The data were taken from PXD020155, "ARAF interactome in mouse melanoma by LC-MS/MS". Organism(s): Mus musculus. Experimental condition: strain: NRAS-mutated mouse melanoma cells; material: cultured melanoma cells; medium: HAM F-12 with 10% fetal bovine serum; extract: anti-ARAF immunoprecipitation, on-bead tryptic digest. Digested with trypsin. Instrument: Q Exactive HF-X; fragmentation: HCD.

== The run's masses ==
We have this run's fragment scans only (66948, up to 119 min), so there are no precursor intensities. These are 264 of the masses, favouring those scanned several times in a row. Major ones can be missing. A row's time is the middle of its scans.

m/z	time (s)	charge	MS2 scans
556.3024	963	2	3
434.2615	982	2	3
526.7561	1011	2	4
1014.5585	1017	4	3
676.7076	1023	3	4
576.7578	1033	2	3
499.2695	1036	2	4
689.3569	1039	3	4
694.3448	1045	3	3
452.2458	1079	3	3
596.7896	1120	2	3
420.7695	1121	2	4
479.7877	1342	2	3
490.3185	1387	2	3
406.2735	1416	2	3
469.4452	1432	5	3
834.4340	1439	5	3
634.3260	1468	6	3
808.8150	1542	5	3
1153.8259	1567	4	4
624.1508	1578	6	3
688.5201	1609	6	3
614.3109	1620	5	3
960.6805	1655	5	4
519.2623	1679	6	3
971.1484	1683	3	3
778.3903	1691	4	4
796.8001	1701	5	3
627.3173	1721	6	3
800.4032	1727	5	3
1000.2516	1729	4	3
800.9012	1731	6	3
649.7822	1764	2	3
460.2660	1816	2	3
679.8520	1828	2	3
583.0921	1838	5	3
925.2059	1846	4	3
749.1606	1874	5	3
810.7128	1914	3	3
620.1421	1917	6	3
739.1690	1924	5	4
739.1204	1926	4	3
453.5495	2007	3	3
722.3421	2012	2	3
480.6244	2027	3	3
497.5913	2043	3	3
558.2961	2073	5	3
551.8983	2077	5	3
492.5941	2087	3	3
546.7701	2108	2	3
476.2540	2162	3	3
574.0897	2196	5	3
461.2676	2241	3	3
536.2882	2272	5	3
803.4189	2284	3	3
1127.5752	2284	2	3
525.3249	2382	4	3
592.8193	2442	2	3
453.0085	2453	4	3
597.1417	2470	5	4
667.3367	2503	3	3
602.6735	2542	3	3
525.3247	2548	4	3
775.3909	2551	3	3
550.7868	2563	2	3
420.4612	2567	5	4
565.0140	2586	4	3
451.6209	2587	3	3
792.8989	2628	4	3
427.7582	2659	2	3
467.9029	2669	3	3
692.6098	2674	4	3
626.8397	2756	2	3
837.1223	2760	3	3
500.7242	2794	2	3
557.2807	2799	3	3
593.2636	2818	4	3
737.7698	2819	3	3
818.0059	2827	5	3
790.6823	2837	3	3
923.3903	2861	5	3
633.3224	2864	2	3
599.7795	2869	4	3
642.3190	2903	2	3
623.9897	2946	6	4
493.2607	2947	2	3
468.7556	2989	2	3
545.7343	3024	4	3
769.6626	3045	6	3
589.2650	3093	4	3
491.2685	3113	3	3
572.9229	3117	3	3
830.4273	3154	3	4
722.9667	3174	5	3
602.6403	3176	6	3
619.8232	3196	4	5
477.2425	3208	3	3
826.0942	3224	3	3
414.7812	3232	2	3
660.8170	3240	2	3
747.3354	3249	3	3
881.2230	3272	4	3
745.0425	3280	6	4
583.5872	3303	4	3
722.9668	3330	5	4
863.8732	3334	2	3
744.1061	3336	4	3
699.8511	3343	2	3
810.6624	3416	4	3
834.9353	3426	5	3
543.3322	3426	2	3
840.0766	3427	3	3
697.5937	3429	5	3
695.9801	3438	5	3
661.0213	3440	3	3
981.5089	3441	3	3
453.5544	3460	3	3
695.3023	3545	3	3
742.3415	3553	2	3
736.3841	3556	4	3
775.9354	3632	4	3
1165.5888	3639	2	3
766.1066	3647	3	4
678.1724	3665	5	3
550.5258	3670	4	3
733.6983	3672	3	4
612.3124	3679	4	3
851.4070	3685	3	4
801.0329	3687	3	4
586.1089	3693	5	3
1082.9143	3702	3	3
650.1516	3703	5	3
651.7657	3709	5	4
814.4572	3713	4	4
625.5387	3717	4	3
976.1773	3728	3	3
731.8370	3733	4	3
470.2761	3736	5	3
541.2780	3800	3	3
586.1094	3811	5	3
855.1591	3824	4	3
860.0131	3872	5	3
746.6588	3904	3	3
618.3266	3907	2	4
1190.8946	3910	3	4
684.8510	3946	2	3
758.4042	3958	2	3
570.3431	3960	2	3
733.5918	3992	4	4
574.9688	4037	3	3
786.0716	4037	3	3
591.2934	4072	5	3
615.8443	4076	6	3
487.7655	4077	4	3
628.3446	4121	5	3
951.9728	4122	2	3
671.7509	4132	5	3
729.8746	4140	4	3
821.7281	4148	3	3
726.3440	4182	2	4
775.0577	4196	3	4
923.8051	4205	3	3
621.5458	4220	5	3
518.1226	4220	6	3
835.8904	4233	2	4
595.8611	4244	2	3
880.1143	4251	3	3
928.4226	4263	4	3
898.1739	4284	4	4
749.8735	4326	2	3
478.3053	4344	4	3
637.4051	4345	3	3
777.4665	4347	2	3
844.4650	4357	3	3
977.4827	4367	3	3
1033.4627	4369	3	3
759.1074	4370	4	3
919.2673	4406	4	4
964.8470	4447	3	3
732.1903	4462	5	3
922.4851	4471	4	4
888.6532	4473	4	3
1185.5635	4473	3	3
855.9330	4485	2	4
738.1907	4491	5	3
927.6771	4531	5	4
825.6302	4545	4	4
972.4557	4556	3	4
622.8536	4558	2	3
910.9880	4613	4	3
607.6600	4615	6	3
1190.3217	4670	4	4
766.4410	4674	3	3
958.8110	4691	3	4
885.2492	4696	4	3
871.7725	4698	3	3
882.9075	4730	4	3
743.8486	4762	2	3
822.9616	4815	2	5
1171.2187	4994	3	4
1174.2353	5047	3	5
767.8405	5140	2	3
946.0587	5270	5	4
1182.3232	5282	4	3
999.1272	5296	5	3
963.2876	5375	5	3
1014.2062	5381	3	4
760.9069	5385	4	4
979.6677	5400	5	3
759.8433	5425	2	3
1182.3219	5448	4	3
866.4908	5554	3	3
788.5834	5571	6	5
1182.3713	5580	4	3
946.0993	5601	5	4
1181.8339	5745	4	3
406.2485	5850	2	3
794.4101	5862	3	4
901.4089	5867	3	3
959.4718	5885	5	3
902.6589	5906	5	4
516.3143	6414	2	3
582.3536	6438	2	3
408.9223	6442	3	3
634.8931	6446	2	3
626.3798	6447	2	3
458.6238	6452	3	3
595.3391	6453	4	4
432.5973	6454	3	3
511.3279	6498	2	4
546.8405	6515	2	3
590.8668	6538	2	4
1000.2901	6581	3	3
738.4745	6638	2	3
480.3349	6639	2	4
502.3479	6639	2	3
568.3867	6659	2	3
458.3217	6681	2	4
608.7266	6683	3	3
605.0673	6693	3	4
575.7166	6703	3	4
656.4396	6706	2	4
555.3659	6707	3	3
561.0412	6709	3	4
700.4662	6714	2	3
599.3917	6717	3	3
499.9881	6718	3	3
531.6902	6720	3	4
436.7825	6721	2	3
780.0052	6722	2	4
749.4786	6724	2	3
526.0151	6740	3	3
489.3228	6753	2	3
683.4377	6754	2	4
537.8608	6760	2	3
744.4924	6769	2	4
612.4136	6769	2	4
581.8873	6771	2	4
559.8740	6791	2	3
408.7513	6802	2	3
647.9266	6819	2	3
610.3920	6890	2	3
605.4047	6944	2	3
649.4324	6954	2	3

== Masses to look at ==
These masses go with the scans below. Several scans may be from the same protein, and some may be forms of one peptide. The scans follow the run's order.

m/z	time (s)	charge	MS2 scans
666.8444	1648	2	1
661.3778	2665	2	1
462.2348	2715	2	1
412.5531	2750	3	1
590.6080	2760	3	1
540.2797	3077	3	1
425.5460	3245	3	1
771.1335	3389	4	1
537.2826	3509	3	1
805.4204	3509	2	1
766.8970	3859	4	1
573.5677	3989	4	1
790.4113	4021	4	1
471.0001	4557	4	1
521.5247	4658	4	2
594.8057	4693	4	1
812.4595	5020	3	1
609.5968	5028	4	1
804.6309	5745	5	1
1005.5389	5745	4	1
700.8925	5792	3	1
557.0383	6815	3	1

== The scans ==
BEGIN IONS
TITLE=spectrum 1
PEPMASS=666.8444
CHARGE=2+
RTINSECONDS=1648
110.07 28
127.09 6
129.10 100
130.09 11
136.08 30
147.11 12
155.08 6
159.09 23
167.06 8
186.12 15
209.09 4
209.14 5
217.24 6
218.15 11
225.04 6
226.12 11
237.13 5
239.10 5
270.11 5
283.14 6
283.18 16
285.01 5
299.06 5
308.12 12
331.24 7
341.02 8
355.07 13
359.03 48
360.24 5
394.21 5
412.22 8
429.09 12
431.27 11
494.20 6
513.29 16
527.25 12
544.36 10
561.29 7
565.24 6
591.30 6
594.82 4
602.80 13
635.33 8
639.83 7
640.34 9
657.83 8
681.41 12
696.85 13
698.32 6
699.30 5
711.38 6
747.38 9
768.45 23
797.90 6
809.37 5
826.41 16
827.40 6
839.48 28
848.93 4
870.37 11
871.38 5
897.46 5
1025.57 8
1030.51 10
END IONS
Peak identities: 147.11 (y1), 360.24 (y3), 431.27 (y4), 544.36 (y5), 681.41 (y6), 768.45 (y7), 839.48 (y8), 1025.57 (y9), 513.29 (y9++), 594.82 (y10++), 308.12 (b3), 494.20 (b4), 565.24 (b5), 129.10 (y1-H2O), 130.09 (y1-NH3), 657.83 (p-H2O++), 110.07 (imm H), 136.08 (imm Y), 159.09 (imm W)
Assignment: SGYWASHLAGRK (99%)
Protein: UDP-glucose:glycoprotein glucosyltransferase 1 (Uggt1, Q6P5E4)

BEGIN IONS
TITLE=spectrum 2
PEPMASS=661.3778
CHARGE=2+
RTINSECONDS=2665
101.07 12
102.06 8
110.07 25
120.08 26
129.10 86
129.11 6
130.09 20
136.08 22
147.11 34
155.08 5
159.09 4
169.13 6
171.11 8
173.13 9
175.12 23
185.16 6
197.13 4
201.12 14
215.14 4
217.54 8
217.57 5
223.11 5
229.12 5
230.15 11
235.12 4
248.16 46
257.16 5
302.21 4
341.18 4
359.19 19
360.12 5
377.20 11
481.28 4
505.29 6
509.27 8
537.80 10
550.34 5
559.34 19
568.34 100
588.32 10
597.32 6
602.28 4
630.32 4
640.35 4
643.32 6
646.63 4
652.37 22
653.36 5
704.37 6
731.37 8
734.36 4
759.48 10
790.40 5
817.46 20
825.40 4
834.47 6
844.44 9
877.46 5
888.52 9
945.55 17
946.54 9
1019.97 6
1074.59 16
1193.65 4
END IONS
Peak identities: 147.11 (y1), 248.16 (y2), 377.20 (y3), 505.29 (y4), 568.34 (y9++), 704.37 (b6), 817.46 (b7), 945.55 (b8), 1074.59 (b9), 537.80 (b9++), 588.32 (b10++), 129.10 (y1-H2O), 130.09 (y1-NH3), 230.15 (y2-H2O), 359.19 (y3-H2O), 559.34 (y9-H2O++), 652.37 (p-H2O++), 197.13 (int. TL-H2O), 215.14 (int. TL), 102.06 (imm E), 120.08 (imm F), 129.11 (imm R)
Assignment: ADFRTLLKETK (99%)
Protein: Transcription elongation regulator 1 (Tcerg1, Q8CGF7)

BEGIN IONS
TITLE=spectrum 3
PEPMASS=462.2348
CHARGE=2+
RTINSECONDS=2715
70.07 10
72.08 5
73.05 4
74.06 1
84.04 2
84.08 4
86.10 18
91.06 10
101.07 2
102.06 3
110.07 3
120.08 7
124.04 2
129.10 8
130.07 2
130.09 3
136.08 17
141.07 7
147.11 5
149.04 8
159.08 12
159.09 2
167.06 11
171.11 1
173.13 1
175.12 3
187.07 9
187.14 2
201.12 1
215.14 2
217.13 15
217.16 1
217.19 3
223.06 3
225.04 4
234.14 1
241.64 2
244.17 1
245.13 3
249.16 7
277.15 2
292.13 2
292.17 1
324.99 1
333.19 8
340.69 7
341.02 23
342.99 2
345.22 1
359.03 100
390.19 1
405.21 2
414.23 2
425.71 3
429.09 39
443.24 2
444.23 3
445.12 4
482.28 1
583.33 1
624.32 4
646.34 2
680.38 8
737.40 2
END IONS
Peak identities: 147.11 (y1), 333.19 (y2), 624.32 (y4), 737.40 (y5), 187.07 (b2), 129.10 (y1-H2O), 130.09 (y1-NH3), 443.24 (y3-H2O), 159.08 (a2), 84.04 (imm E-H2O), 84.08 (imm K-NH3), 86.10 (imm L/I), 101.07 (imm Q), 102.06 (imm E), 136.08 (imm Y), 159.09 (imm W)
Assignment: GELYQWK (90%)
Protein: E3 ubiquitin-protein ligase UBR5 (Ubr5, Q80TP3)

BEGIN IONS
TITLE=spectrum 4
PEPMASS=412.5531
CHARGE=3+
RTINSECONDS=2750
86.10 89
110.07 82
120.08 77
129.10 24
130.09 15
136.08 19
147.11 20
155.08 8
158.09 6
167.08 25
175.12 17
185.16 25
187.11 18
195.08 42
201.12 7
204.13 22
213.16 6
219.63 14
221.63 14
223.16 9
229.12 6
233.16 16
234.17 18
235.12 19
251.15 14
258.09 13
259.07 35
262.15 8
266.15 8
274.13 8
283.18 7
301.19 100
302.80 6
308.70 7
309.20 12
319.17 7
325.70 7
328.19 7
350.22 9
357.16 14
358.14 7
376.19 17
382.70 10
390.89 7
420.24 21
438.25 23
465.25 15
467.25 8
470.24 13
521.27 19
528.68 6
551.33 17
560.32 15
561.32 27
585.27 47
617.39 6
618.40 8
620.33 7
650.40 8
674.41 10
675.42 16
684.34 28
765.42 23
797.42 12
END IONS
Peak identities: 147.11 (y1), 204.13 (y2), 301.19 (y3), 438.25 (y4), 219.63 (y4++), 551.33 (y5), 650.40 (y6), 325.70 (y6++), 765.42 (y7), 259.07 (b2), 358.14 (b3), 129.10 (y1-H2O), 130.09 (y1-NH3), 187.11 (y2-NH3), 283.18 (y3-H2O), 420.24 (y4-H2O), 195.08 (b2-CH4SO), 328.19 (int. VID), 350.22 (int. VLH), 465.25 (int. DVLH), 86.10 (imm L/I), 110.07 (imm H)
Assignment: (pyro)-QM(ox)VIDVLHPGK (99%)
Protein: Small ribosomal subunit protein eS24 (Rps24, P62849)

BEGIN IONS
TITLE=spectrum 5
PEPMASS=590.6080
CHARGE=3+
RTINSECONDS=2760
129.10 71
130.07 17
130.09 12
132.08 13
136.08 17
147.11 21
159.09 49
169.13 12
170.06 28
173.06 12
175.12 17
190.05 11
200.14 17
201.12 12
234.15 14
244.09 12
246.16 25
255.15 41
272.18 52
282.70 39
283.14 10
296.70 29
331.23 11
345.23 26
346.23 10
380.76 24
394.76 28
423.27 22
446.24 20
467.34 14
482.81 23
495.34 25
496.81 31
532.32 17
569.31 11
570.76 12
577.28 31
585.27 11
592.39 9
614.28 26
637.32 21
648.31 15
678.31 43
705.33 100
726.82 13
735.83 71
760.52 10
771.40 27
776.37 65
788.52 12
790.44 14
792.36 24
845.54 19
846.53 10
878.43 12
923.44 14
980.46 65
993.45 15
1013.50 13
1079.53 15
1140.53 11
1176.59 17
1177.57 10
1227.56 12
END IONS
Peak identities: 147.11 (y1), 234.15 (y2), 878.43 (y8), 993.45 (y9), 1140.53 (y10), 570.76 (y10++), 1227.56 (y11), 614.28 (y11++), 678.31 (y13++), 735.83 (y14++), 792.36 (y15++), 129.10 (y1-H2O), 130.09 (y1-NH3), 726.82 (y14-H2O++), 272.18 (a2), 244.09 (int. DGA), 159.09 (imm W)
Assignment: WLDGASFDNERGSTSK (99%)
Protein: E3 ubiquitin-protein ligase UBR5 (Ubr5, Q80TP3)
Probable co-eluting peptide: RKPLPPVGFAGAMAEAR, 3+, precursor 589.99. Ions: 175.12 (y1), 246.16 (y2), 446.24 (y4), 495.34 (b4), 577.28 (y5), 648.31 (y6), 705.33 (y7), 776.37 (y8), 788.52 (b7), 845.54 (b8), 923.44 (y9), 980.46 (y10), 1079.53 (y11), 1176.59 (y12)

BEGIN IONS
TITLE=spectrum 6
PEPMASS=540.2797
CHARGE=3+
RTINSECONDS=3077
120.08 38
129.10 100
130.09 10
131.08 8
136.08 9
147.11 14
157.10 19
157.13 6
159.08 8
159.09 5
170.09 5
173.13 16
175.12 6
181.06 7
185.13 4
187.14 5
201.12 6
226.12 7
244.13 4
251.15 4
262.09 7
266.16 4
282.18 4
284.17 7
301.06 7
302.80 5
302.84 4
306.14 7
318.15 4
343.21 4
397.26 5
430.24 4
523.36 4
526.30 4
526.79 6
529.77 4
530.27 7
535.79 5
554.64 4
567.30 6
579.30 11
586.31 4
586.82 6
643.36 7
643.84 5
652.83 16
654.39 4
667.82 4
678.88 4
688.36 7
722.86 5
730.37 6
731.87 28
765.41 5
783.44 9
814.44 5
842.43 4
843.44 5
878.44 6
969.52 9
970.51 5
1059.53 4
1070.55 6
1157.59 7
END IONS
Peak identities: 147.11 (y1), 284.17 (y2), 397.26 (y3), 526.30 (y4), 654.39 (y5), 783.44 (y6), 969.52 (y7), 535.79 (y8++), 1157.59 (y9), 579.30 (y9++), 652.83 (y10++), 688.36 (y11++), 731.87 (y12++), 157.10 (b2), 244.13 (b3), 130.09 (y1-NH3), 266.16 (y2-H2O), 722.86 (y12-H2O++), 226.12 (b3-H2O), 129.10 (a2), 131.08 (int. SA-CO), 159.08 (int. SA), 251.15 (int. LH), 306.14 (int. SAF), 120.08 (imm F), 159.09 (imm W)
Assignment: GVSAFSTWEKELHK (99%)
Protein: Transcription elongation regulator 1 (Tcerg1, Q8CGF7) (or a close relative)

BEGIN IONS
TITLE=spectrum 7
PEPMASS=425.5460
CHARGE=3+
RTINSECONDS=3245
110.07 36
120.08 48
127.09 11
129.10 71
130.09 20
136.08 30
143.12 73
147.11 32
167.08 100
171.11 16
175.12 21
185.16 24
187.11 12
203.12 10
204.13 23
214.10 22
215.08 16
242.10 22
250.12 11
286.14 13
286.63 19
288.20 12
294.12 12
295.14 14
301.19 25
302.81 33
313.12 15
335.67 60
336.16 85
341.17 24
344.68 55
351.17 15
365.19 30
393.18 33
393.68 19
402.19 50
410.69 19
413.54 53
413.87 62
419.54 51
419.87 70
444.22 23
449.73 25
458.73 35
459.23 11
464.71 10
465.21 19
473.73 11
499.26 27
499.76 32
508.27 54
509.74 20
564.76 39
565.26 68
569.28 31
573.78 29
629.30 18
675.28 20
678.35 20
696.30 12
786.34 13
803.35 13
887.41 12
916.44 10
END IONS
Peak identities: -
Assignment: unidentified

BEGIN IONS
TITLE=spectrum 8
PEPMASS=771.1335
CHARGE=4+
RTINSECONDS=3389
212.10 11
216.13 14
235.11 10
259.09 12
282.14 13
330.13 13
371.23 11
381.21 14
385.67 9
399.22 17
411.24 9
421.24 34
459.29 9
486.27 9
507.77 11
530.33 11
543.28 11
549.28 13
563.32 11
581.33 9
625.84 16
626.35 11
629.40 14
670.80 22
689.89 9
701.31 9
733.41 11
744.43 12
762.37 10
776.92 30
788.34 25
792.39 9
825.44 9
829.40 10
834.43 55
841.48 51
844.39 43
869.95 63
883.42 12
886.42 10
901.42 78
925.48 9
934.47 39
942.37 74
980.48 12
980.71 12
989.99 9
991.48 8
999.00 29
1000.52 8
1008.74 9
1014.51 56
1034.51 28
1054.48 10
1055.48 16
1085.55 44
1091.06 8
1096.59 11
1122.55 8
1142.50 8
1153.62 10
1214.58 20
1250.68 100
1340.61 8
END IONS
Peak identities: 459.29 (y4), 530.33 (y5), 629.40 (y6), 744.43 (y7), 841.48 (y8), 421.24 (y8++), 1096.59 (y11), 1153.62 (y12), 1250.68 (y13), 625.84 (y13++), 689.89 (y14++), 733.41 (y15++), 776.92 (y16++), 834.43 (y17++), 869.95 (y18++), 934.47 (y19++), 999.00 (y20++), 1034.51 (y21++), 1091.06 (y22++), 701.31 (b6), 788.34 (b7), 901.42 (b8), 1014.51 (b9), 507.77 (b9++), 1085.55 (b10), 543.28 (b10++), 1214.58 (b11), 371.23 (y3-NH3), 825.44 (y17-H2O++), 925.48 (y19-H2O++), 989.99 (y20-H2O++), 385.67 (b7-H2O++), 883.42 (b8-H2O), 216.13 (int. SK), 259.09 (int. EE), 330.13 (int. AEE)
Assignment: KEGEEQSLLAEEADSSKPGPSAPDVAAQLK (99%)
Protein: E3 ubiquitin-protein ligase UBR5 (Ubr5, Q80TP3)

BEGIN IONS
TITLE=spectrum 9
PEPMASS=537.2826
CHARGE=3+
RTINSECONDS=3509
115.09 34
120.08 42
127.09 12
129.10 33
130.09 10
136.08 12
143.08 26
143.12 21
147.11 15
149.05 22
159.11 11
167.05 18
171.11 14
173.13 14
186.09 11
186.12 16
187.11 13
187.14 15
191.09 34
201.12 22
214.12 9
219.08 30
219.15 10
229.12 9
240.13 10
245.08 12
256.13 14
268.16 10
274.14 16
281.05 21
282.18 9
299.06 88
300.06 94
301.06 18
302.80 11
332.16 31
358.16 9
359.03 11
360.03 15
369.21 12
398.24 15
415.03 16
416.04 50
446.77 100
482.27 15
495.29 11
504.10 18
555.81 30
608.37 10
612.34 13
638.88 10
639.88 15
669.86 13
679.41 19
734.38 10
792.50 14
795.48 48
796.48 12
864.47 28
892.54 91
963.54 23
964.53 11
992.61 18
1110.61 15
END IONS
Peak identities: 147.11 (y1), 864.47 (y7), 963.54 (y8), 482.27 (y8++), 1110.61 (y9), 555.81 (y9++), 612.34 (y10++), 669.86 (y11++), 734.38 (y12++), 143.08 (b2), 129.10 (y1-H2O), 130.09 (y1-NH3), 115.09 (a2), 120.08 (imm F), 136.08 (imm Y)
Assignment: AAEDLFVNIRGYNK (99%)
Protein: Nck-associated protein 1 (Nckap1, P28660)

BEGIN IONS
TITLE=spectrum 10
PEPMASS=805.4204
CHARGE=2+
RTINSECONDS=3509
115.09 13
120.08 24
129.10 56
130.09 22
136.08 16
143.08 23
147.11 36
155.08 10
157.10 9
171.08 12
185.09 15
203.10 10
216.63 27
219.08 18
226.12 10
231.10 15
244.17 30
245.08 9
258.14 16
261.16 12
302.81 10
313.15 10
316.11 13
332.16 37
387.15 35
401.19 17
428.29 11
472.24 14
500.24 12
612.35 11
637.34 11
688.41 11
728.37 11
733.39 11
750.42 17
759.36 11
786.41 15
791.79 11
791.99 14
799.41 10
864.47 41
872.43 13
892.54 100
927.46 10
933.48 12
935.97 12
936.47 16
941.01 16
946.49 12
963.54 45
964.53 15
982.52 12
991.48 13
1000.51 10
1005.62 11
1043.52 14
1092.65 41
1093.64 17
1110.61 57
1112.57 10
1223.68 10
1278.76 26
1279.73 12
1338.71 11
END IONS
The same neutral mass as scan 9, at another charge and at about the same time. The peaks in common include that scan's b2, y1, y7, y8, y9 and y10++.
Peak identities: 147.11 (y1), 261.16 (y2), 637.34 (y5), 750.42 (y6), 864.47 (y7), 963.54 (y8), 1110.61 (y9), 1223.68 (y10), 612.35 (y10++), 1338.71 (y11), 143.08 (b2), 387.15 (b4), 500.24 (b5), 129.10 (y1-H2O), 130.09 (y1-NH3), 733.39 (y6-NH3), 728.37 (b7-H2O), 1112.57 (b10-NH3), 115.09 (a2), 472.24 (a5), 316.11 (int. AED), 120.08 (imm F), 136.08 (imm Y)
Assignment: AAEDLFVNIRGYNK (99%)
Protein: Nck-associated protein 1 (Nckap1, P28660)
Probable co-eluting peptide: M(ox)AISVSLPPLRQPGK, 2+, precursor 805.46. Ions: 219.08 (b2), 332.16 (b3), 892.54 (y8), 1005.62 (y9), 1092.65 (y10), 1278.76 (y12)

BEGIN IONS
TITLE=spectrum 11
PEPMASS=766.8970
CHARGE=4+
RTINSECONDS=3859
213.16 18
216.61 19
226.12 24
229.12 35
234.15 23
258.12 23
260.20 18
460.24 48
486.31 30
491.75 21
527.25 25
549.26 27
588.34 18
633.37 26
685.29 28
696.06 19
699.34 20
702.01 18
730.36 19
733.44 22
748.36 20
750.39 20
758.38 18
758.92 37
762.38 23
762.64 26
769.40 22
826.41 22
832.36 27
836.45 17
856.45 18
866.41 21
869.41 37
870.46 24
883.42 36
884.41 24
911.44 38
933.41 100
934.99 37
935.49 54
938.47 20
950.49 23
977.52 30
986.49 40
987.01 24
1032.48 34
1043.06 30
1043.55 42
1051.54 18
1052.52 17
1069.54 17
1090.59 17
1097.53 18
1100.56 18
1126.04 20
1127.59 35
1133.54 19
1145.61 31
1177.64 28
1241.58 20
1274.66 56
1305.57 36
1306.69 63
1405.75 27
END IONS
Peak identities: 234.15 (y2), 460.24 (y4), 588.34 (y5), 934.99 (y16++), 491.75 (b8++), 1097.53 (b9), 549.26 (b9++), 1052.52 (b18++), 702.01 (b18+++), 1126.04 (b19++), 826.41 (b21+++), 769.40 (y13-H2O++), 762.38 (p-H2O++++), 762.64 (p-NH3++++), 935.49 (y16++ 13C)
Assignment: DRKPLQEDDVAEIQHAEEFLIKPESK (90%)
Protein: H/ACA ribonucleoprotein complex subunit DKC1 (Dkc1, Q9ESX5)
Probable co-eluting peptide: KVESLQEEIAFLK, 2+, precursor 767.43. Ions: 260.20 (y2), 1127.59 (b10), 1177.64 (y10), 1274.66 (b11), 1306.69 (y11), 1405.75 (y12)

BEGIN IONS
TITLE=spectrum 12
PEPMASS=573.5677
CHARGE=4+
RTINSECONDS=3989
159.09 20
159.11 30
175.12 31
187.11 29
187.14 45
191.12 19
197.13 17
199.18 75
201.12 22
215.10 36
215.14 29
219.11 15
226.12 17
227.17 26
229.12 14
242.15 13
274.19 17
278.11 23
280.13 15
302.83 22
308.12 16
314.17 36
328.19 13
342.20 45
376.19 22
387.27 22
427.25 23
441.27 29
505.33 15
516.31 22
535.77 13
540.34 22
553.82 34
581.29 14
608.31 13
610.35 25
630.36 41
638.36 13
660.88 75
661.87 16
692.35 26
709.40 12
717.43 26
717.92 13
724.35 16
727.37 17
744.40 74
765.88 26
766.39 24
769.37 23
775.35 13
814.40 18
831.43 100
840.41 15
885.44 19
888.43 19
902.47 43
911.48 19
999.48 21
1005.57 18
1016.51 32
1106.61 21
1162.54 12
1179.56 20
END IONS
Peak identities: 1005.57 (y8), 1106.61 (y9), 553.82 (y9++), 610.35 (y10++), 660.88 (y11++), 717.43 (y12++), 242.15 (b2), 581.29 (b5-H2O), 769.37 (b7-H2O), 840.41 (b8-H2O), 159.09 (imm W)
Assignment: QLLDETSAITLTSTWKEVKK (90%)
Protein: Transcription elongation regulator 1 (Tcerg1, Q8CGF7)

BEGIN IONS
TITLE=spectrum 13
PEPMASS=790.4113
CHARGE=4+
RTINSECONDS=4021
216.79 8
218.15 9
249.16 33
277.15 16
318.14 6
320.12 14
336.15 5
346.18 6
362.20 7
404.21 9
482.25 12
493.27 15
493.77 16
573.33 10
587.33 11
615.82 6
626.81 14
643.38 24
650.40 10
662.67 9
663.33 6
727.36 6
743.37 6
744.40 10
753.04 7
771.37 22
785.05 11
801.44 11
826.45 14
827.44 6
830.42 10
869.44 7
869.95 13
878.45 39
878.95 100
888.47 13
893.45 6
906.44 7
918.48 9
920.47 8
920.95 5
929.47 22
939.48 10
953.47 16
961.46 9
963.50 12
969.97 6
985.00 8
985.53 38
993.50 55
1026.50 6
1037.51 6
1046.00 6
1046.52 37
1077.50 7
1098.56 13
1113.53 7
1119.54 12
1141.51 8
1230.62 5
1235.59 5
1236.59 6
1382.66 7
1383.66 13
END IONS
Peak identities: -
Assignment: unassigned

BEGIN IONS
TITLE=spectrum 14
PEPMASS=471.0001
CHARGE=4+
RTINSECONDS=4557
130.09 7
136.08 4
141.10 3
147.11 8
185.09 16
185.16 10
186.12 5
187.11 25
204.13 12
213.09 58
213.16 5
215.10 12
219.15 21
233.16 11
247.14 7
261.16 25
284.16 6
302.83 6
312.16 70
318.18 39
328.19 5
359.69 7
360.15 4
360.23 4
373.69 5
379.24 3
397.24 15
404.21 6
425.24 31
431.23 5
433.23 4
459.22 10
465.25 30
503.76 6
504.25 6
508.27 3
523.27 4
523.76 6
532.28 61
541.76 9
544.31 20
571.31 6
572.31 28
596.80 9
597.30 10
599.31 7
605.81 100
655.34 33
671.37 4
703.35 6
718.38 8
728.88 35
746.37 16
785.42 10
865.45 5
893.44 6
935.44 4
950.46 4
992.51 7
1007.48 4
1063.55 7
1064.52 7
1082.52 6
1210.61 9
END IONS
Peak identities: 147.11 (y1), 204.13 (y2), 261.16 (y3), 318.18 (y4), 465.25 (y5), 703.35 (y7), 503.76 (y9++), 1063.55 (y10), 532.28 (y10++), 1210.61 (y11), 605.81 (y11++), 404.21 (y11+++), 655.34 (y12++), 728.88 (y13++), 785.42 (y14++), 213.09 (b2), 312.16 (b3), 425.24 (b4), 572.31 (b5), 671.37 (b6), 130.09 (y1-NH3), 186.12 (y2-H2O), 187.11 (y2-NH3), 523.27 (y10-H2O++), 523.76 (y10-NH3++), 596.80 (y11-H2O++), 185.09 (a2), 284.16 (a3), 397.24 (a4), 544.31 (a5), 185.16 (int. VI-CO), 213.16 (int. VI), 215.10 (int. DV), 219.15 (int. FV-CO), 247.14 (int. FV), 328.19 (int. DVI), 360.23 (int. VIF), 508.27 (int. FGFR), 597.30 (y11-H2O++ 13C)
Assignment: PDVIFVFGFRTHFGGGK (99%)
Protein: Small ribosomal subunit protein eS24 (Rps24, P62849)

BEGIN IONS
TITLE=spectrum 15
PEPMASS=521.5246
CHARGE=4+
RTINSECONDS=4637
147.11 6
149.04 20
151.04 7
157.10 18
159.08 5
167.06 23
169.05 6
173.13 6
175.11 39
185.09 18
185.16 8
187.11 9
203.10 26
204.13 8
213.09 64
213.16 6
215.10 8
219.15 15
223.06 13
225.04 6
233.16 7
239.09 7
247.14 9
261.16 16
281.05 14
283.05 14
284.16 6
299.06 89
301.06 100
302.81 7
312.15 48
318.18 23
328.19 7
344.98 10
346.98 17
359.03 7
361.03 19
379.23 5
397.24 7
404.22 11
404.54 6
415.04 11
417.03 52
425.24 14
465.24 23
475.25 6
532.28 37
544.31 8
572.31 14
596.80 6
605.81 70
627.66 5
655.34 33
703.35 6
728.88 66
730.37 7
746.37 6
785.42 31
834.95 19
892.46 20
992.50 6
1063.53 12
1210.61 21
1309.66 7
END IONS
Against scan 14, this peptide measures about 202.10 Da heavier. The peaks in common include scan 14's y7, y10, y10++, y11, y11++, y12++, y13++ and y14++.
Peak identities: 147.11 (y1), 204.13 (y2), 261.16 (y3), 318.18 (y4), 465.24 (y5), 703.35 (y7), 1063.53 (y10), 532.28 (y10++), 1210.61 (y11), 605.81 (y11++), 655.34 (y12++), 728.88 (y13++), 785.42 (y14++), 834.95 (y15++), 892.46 (y16++), 627.66 (y17+++), 203.10 (b2), 187.11 (y2-NH3), 596.80 (y11-H2O++), 185.09 (b2-H2O), 175.11 (a2), 185.16 (int. VI-CO), 213.09 (int. PD), 213.16 (int. VI), 215.10 (int. DV), 219.15 (int. FV-CO), 247.14 (int. FV), 312.15 (int. PDV), 328.19 (int. DVI), 425.24 (int. PDVI), 475.25 (int. DVIF), 572.31 (int. PDVIF)
Assignment: TTPDVIFVFGFRTHFGGGK (99%)
Protein: Small ribosomal subunit protein eS24 (Rps24, P62849)

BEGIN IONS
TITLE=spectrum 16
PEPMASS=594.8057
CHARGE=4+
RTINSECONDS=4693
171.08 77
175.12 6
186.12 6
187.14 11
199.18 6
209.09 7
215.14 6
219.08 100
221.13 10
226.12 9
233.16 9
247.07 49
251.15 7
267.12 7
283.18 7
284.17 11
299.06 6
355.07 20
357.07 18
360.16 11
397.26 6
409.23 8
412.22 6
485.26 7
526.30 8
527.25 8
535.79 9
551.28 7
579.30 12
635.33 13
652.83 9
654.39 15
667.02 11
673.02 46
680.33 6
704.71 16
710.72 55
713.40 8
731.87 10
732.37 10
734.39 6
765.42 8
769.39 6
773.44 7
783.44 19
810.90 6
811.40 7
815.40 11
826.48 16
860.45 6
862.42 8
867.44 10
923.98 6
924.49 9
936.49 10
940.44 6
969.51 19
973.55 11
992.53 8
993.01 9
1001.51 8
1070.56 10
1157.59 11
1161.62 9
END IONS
Against scan 6, this peptide measures about 757.38 Da heavier. The peaks in common include scan 6's y5, y6, y7, y8++, y9, y9++, y10++ and y12++. Shifted by that mass: scan 6's b3 to 1001.51 (b9 here).
Peak identities: 284.17 (y2), 397.26 (y3), 526.30 (y4), 654.39 (y5), 783.44 (y6), 969.51 (y7), 485.26 (y7++), 1070.56 (y8), 535.79 (y8++), 1157.59 (y9), 579.30 (y9++), 652.83 (y10++), 731.87 (y12++), 635.33 (y16+++), 673.02 (y17+++), 710.72 (y18+++), 247.07 (b2), 360.16 (b3), 815.40 (b7), 1001.51 (b9), 765.42 (y6-H2O), 219.08 (a2), 251.15 (int. LH), 732.37 (y12++ 13C)
Assignment: DMLLERGVSAFSTWEKELHK (99%)
Protein: Transcription elongation regulator 1 (Tcerg1, Q8CGF7) (or a close relative)

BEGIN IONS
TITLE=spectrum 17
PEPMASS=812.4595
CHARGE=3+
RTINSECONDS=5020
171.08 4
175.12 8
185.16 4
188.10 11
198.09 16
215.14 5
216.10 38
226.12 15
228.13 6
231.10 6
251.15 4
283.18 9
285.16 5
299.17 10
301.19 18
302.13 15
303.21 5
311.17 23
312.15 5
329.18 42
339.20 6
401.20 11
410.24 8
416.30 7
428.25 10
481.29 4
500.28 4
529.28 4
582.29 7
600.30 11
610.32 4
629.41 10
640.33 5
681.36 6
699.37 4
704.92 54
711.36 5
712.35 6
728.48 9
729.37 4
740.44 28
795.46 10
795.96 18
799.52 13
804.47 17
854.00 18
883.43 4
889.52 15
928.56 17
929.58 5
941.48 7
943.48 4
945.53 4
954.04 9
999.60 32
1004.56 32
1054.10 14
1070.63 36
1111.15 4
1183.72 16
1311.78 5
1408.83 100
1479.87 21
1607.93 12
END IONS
Peak identities: 175.12 (y1), 303.21 (y2), 416.30 (y3), 629.41 (y5), 728.48 (y6), 799.52 (y7), 928.56 (y8), 999.60 (y9), 1070.63 (y10), 1183.72 (y11), 1311.78 (y12), 1408.83 (y13), 704.92 (y13++), 1479.87 (y14), 740.44 (y14++), 1607.93 (y15), 804.47 (y15++), 854.00 (y16++), 889.52 (y17++), 954.04 (y18++), 1004.56 (y19++), 1054.10 (y20++), 216.10 (b2), 329.18 (b3), 428.25 (b4), 729.37 (b7), 795.46 (y15-H2O++), 795.96 (y15-NH3++), 945.53 (y18-NH3++), 198.09 (b2-H2O), 311.17 (b3-H2O), 410.24 (b4-H2O), 640.33 (b6-H2O), 711.36 (b7-H2O), 712.35 (b7-NH3), 188.10 (a2), 301.19 (a3), 215.14 (int. TL), 226.12 (int. PQ), 228.13 (int. VQ), 231.10 (int. TE), 285.16 (int. AVN), 299.17 (int. AVQ), 302.13 (int. TEA), 339.20 (int. PQL), 401.20 (int. VTEA), 610.32 (int. PQLAAE)
Assignment: NTLVTEAVQAPQLAAEAVNVIKR (99%)
Protein: H/ACA ribonucleoprotein complex subunit DKC1 (Dkc1, Q9ESX5)

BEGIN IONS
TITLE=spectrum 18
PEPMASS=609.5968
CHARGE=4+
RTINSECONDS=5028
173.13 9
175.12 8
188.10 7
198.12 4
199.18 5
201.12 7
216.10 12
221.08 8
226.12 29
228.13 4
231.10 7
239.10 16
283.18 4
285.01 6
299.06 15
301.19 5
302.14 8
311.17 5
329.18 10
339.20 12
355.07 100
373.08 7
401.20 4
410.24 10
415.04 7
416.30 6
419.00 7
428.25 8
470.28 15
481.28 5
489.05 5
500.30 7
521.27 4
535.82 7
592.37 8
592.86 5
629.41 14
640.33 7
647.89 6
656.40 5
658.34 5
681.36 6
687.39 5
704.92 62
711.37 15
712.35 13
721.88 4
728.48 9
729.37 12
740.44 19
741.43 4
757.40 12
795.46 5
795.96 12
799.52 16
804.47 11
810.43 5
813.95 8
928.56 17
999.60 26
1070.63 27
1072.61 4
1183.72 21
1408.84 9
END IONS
The same neutral mass as scan 17, in a different charge state and at about the same time. Recurring here: that scan's y8, y9, y10, y11, y13, y13++, y14++ and y15++.
Peak identities: 175.12 (y1), 416.30 (y3), 629.41 (y5), 728.48 (y6), 799.52 (y7), 928.56 (y8), 999.60 (y9), 500.30 (y9++), 1070.63 (y10), 535.82 (y10++), 1183.72 (y11), 592.37 (y11++), 656.40 (y12++), 1408.84 (y13), 704.92 (y13++), 470.28 (y13+++), 740.44 (y14++), 804.47 (y15++), 216.10 (b2), 329.18 (b3), 428.25 (b4), 658.34 (b6), 647.89 (y12-NH3++), 795.46 (y15-H2O++), 795.96 (y15-NH3++), 311.17 (b3-H2O), 410.24 (b4-H2O), 640.33 (b6-H2O), 711.37 (b7-H2O), 712.35 (b7-NH3), 810.43 (b8-H2O), 188.10 (a2), 301.19 (a3), 173.13 (int. VT-CO), 198.12 (int. PQ-CO), 201.12 (int. VT), 226.12 (int. PQ), 228.13 (int. VQ), 231.10 (int. TE), 302.14 (int. TEA), 339.20 (int. PQL), 401.20 (int. VTEA)
Assignment: NTLVTEAVQAPQLAAEAVNVIKR (99%)
Protein: H/ACA ribonucleoprotein complex subunit DKC1 (Dkc1, Q9ESX5)

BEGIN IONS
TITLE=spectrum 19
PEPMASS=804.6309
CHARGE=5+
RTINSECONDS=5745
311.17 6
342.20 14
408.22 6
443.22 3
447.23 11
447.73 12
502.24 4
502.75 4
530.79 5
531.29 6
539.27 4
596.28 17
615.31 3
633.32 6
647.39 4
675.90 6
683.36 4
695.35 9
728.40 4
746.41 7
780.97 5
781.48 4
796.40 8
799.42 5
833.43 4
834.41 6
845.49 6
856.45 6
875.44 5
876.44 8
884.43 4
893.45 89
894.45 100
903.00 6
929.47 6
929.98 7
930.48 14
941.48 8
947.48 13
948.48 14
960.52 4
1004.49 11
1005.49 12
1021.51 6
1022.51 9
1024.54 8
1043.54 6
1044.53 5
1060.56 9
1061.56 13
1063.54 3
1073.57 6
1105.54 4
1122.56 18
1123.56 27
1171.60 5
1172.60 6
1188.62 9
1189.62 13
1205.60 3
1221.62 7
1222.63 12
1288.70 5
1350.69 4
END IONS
Peak identities: 799.42 (y13++), 856.45 (y14++), 929.98 (y15++), 647.39 (b12++), 675.90 (b13++), 780.97 (b15++), 845.49 (b16++), 903.00 (b17++), 1024.54 (b19++), 683.36 (b19+++)
Assignment: GQRVVISNGRIIGPLEDNELFNQDDFHLLENIILK (90%)
Protein: UDP-glucose:glycoprotein glucosyltransferase 1 (Uggt1, Q6P5E4)
Probable co-eluting peptide: LLDFGSLSNLQVTQPTVGMNFK, 3+, precursor 803.75. Ions: 342.20 (b3), 408.22 (y3), 596.28 (y5), 633.32 (b6), 695.35 (y6), 746.41 (b7), 796.40 (y7), 833.43 (b8), 893.45 (y8), 947.48 (b9), 1021.51 (y9), 1060.56 (b10), 1122.56 (y10), 1188.62 (b11), 1221.62 (y11)

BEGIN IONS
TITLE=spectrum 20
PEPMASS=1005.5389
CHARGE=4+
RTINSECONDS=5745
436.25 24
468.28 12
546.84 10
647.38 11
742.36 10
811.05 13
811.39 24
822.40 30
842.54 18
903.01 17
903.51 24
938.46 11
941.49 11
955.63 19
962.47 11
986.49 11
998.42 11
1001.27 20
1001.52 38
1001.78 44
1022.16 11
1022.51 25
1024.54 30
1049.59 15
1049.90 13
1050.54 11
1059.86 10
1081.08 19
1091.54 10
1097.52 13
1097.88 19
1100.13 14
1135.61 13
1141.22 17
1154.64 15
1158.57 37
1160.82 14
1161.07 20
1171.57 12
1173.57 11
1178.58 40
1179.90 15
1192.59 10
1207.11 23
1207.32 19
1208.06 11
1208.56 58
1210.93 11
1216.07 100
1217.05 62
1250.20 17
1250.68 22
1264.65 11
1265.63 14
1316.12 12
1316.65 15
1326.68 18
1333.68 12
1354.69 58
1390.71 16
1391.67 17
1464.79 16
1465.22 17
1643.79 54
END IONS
Same neutral mass as scan 19, at another charge and at about the same time. Recurring here: that scan's b12++, b17++ and b19++.
Peak identities: 842.54 (y7), 955.63 (y8), 546.84 (y9++), 647.38 (b12++), 903.01 (b17++), 1024.54 (b19++), 1081.08 (b20++), 1154.64 (b21++), 1390.71 (b25++), 1022.16 (b27+++), 1059.86 (b28+++), 1178.58 (b31+++), 1326.68 (y22-NH3++), 1354.69 (y23-H2O++), 1049.59 (b10-H2O), 1001.27 (p-NH3++++), 903.51 (b17++ 13C), 1001.52 (p-NH3++++ 13C), 1001.78 (p-NH3++++ 13C2)
Assignment: GQRVVISNGRIIGPLEDNELFNQDDFHLLENIILK (90%)
Protein: UDP-glucose:glycoprotein glucosyltransferase 1 (Uggt1, Q6P5E4)

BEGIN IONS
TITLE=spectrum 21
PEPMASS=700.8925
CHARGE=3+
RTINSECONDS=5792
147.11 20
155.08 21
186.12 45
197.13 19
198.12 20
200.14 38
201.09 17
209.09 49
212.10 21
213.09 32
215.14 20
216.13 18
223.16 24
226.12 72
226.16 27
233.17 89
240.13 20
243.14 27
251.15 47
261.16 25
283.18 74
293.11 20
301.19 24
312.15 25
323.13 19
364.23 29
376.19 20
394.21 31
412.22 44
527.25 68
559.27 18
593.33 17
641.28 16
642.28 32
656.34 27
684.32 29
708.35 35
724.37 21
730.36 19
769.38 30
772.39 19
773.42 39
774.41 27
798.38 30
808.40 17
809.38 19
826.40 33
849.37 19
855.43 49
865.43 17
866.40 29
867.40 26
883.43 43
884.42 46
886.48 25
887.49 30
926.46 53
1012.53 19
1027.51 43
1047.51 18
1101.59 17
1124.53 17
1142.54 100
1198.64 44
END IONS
Peak identities: -
Assignment: none found
Several fragments fit a peptide of similar m/z: FLDTAFDLDAFK, 2+, precursor 701.85. Ions: 147.11 (y1), 261.16 (b2), 376.19 (b3), 593.33 (y5), 855.43 (y7), 926.46 (y8), 1027.51 (y9), 1142.54 (y10)

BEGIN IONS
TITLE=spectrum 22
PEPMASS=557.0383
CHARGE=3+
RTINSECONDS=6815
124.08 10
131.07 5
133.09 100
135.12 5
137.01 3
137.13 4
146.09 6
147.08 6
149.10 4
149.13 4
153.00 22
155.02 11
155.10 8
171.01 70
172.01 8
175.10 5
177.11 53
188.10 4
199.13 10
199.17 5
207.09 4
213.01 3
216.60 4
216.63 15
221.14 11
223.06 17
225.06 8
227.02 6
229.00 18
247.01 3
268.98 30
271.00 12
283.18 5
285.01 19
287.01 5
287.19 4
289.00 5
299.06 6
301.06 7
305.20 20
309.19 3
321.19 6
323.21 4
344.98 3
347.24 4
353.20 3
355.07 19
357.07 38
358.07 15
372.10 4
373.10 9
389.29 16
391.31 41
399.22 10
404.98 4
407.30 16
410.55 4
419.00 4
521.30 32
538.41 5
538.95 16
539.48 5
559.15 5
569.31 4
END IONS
Peak identities: -
Assignment: unidentified

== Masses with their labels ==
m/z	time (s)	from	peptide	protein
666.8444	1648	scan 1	SGYWASHLAGRK	Uggt1
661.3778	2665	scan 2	ADFRTLLKETK	Tcerg1
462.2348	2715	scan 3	GELYQWK	Ubr5
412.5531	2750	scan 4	(pyro)-QM(ox)VIDVLHPGK	Rps24
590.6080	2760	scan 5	WLDGASFDNERGSTSK	Ubr5
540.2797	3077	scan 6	GVSAFSTWEKELHK	Tcerg1 (or a close relative)
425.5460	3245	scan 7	not assigned	-
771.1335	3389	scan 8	KEGEEQSLLAEEADSSKPGPSAPDVAAQLK	Ubr5
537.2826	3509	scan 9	AAEDLFVNIRGYNK	Nckap1
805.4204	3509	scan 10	AAEDLFVNIRGYNK	Nckap1
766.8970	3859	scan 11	DRKPLQEDDVAEIQHAEEFLIKPESK	Dkc1
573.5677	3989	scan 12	QLLDETSAITLTSTWKEVKK	Tcerg1
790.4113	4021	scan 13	not assigned	-
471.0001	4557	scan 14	PDVIFVFGFRTHFGGGK	Rps24
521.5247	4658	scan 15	TTPDVIFVFGFRTHFGGGK	Rps24
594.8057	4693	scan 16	DMLLERGVSAFSTWEKELHK	Tcerg1 (or a close relative)
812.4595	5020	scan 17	NTLVTEAVQAPQLAAEAVNVIKR	Dkc1
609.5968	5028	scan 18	NTLVTEAVQAPQLAAEAVNVIKR	Dkc1
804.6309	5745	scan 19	GQRVVISNGRIIGPLEDNELFNQDDFHLLENIILK	Uggt1
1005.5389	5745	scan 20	GQRVVISNGRIIGPLEDNELFNQDDFHLLENIILK	Uggt1
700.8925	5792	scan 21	not assigned	-
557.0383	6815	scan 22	not assigned	-

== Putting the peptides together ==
- Scans 1, 19 and 20: 2 peptides of UDP-glucose:glycoprotein glucosyltransferase 1 (Uggt1, Q6P5E4). These scans cover residues 889-923 and 1400-1411 of its 1551 residues.
- Scans 2, 6, 12 and 16: 4 peptides of Transcription elongation regulator 1 (Tcerg1, Q8CGF7). These scans cover residues 670-689, 965-984 and 1019-1029 of its 1100 residues. 2 of the peptides could also come from a close relative.
- Scans 3, 5 and 8: 3 peptides of E3 ubiquitin-protein ligase UBR5 (Ubr5, Q80TP3). These scans cover residues 316-331, 382-388 and 2114-2143 of its 2792 residues.
- Scans 4, 14 and 15: 3 peptides of Small ribosomal subunit protein eS24 (Rps24, P62849). These scans cover residues 22-32 and 50-68 of its 133 residues.
- Scans 11, 17 and 18: 2 peptides of H/ACA ribonucleoprotein complex subunit DKC1 (Dkc1, Q9ESX5). These scans cover residues 18-43 and 425-447 of its 509 residues.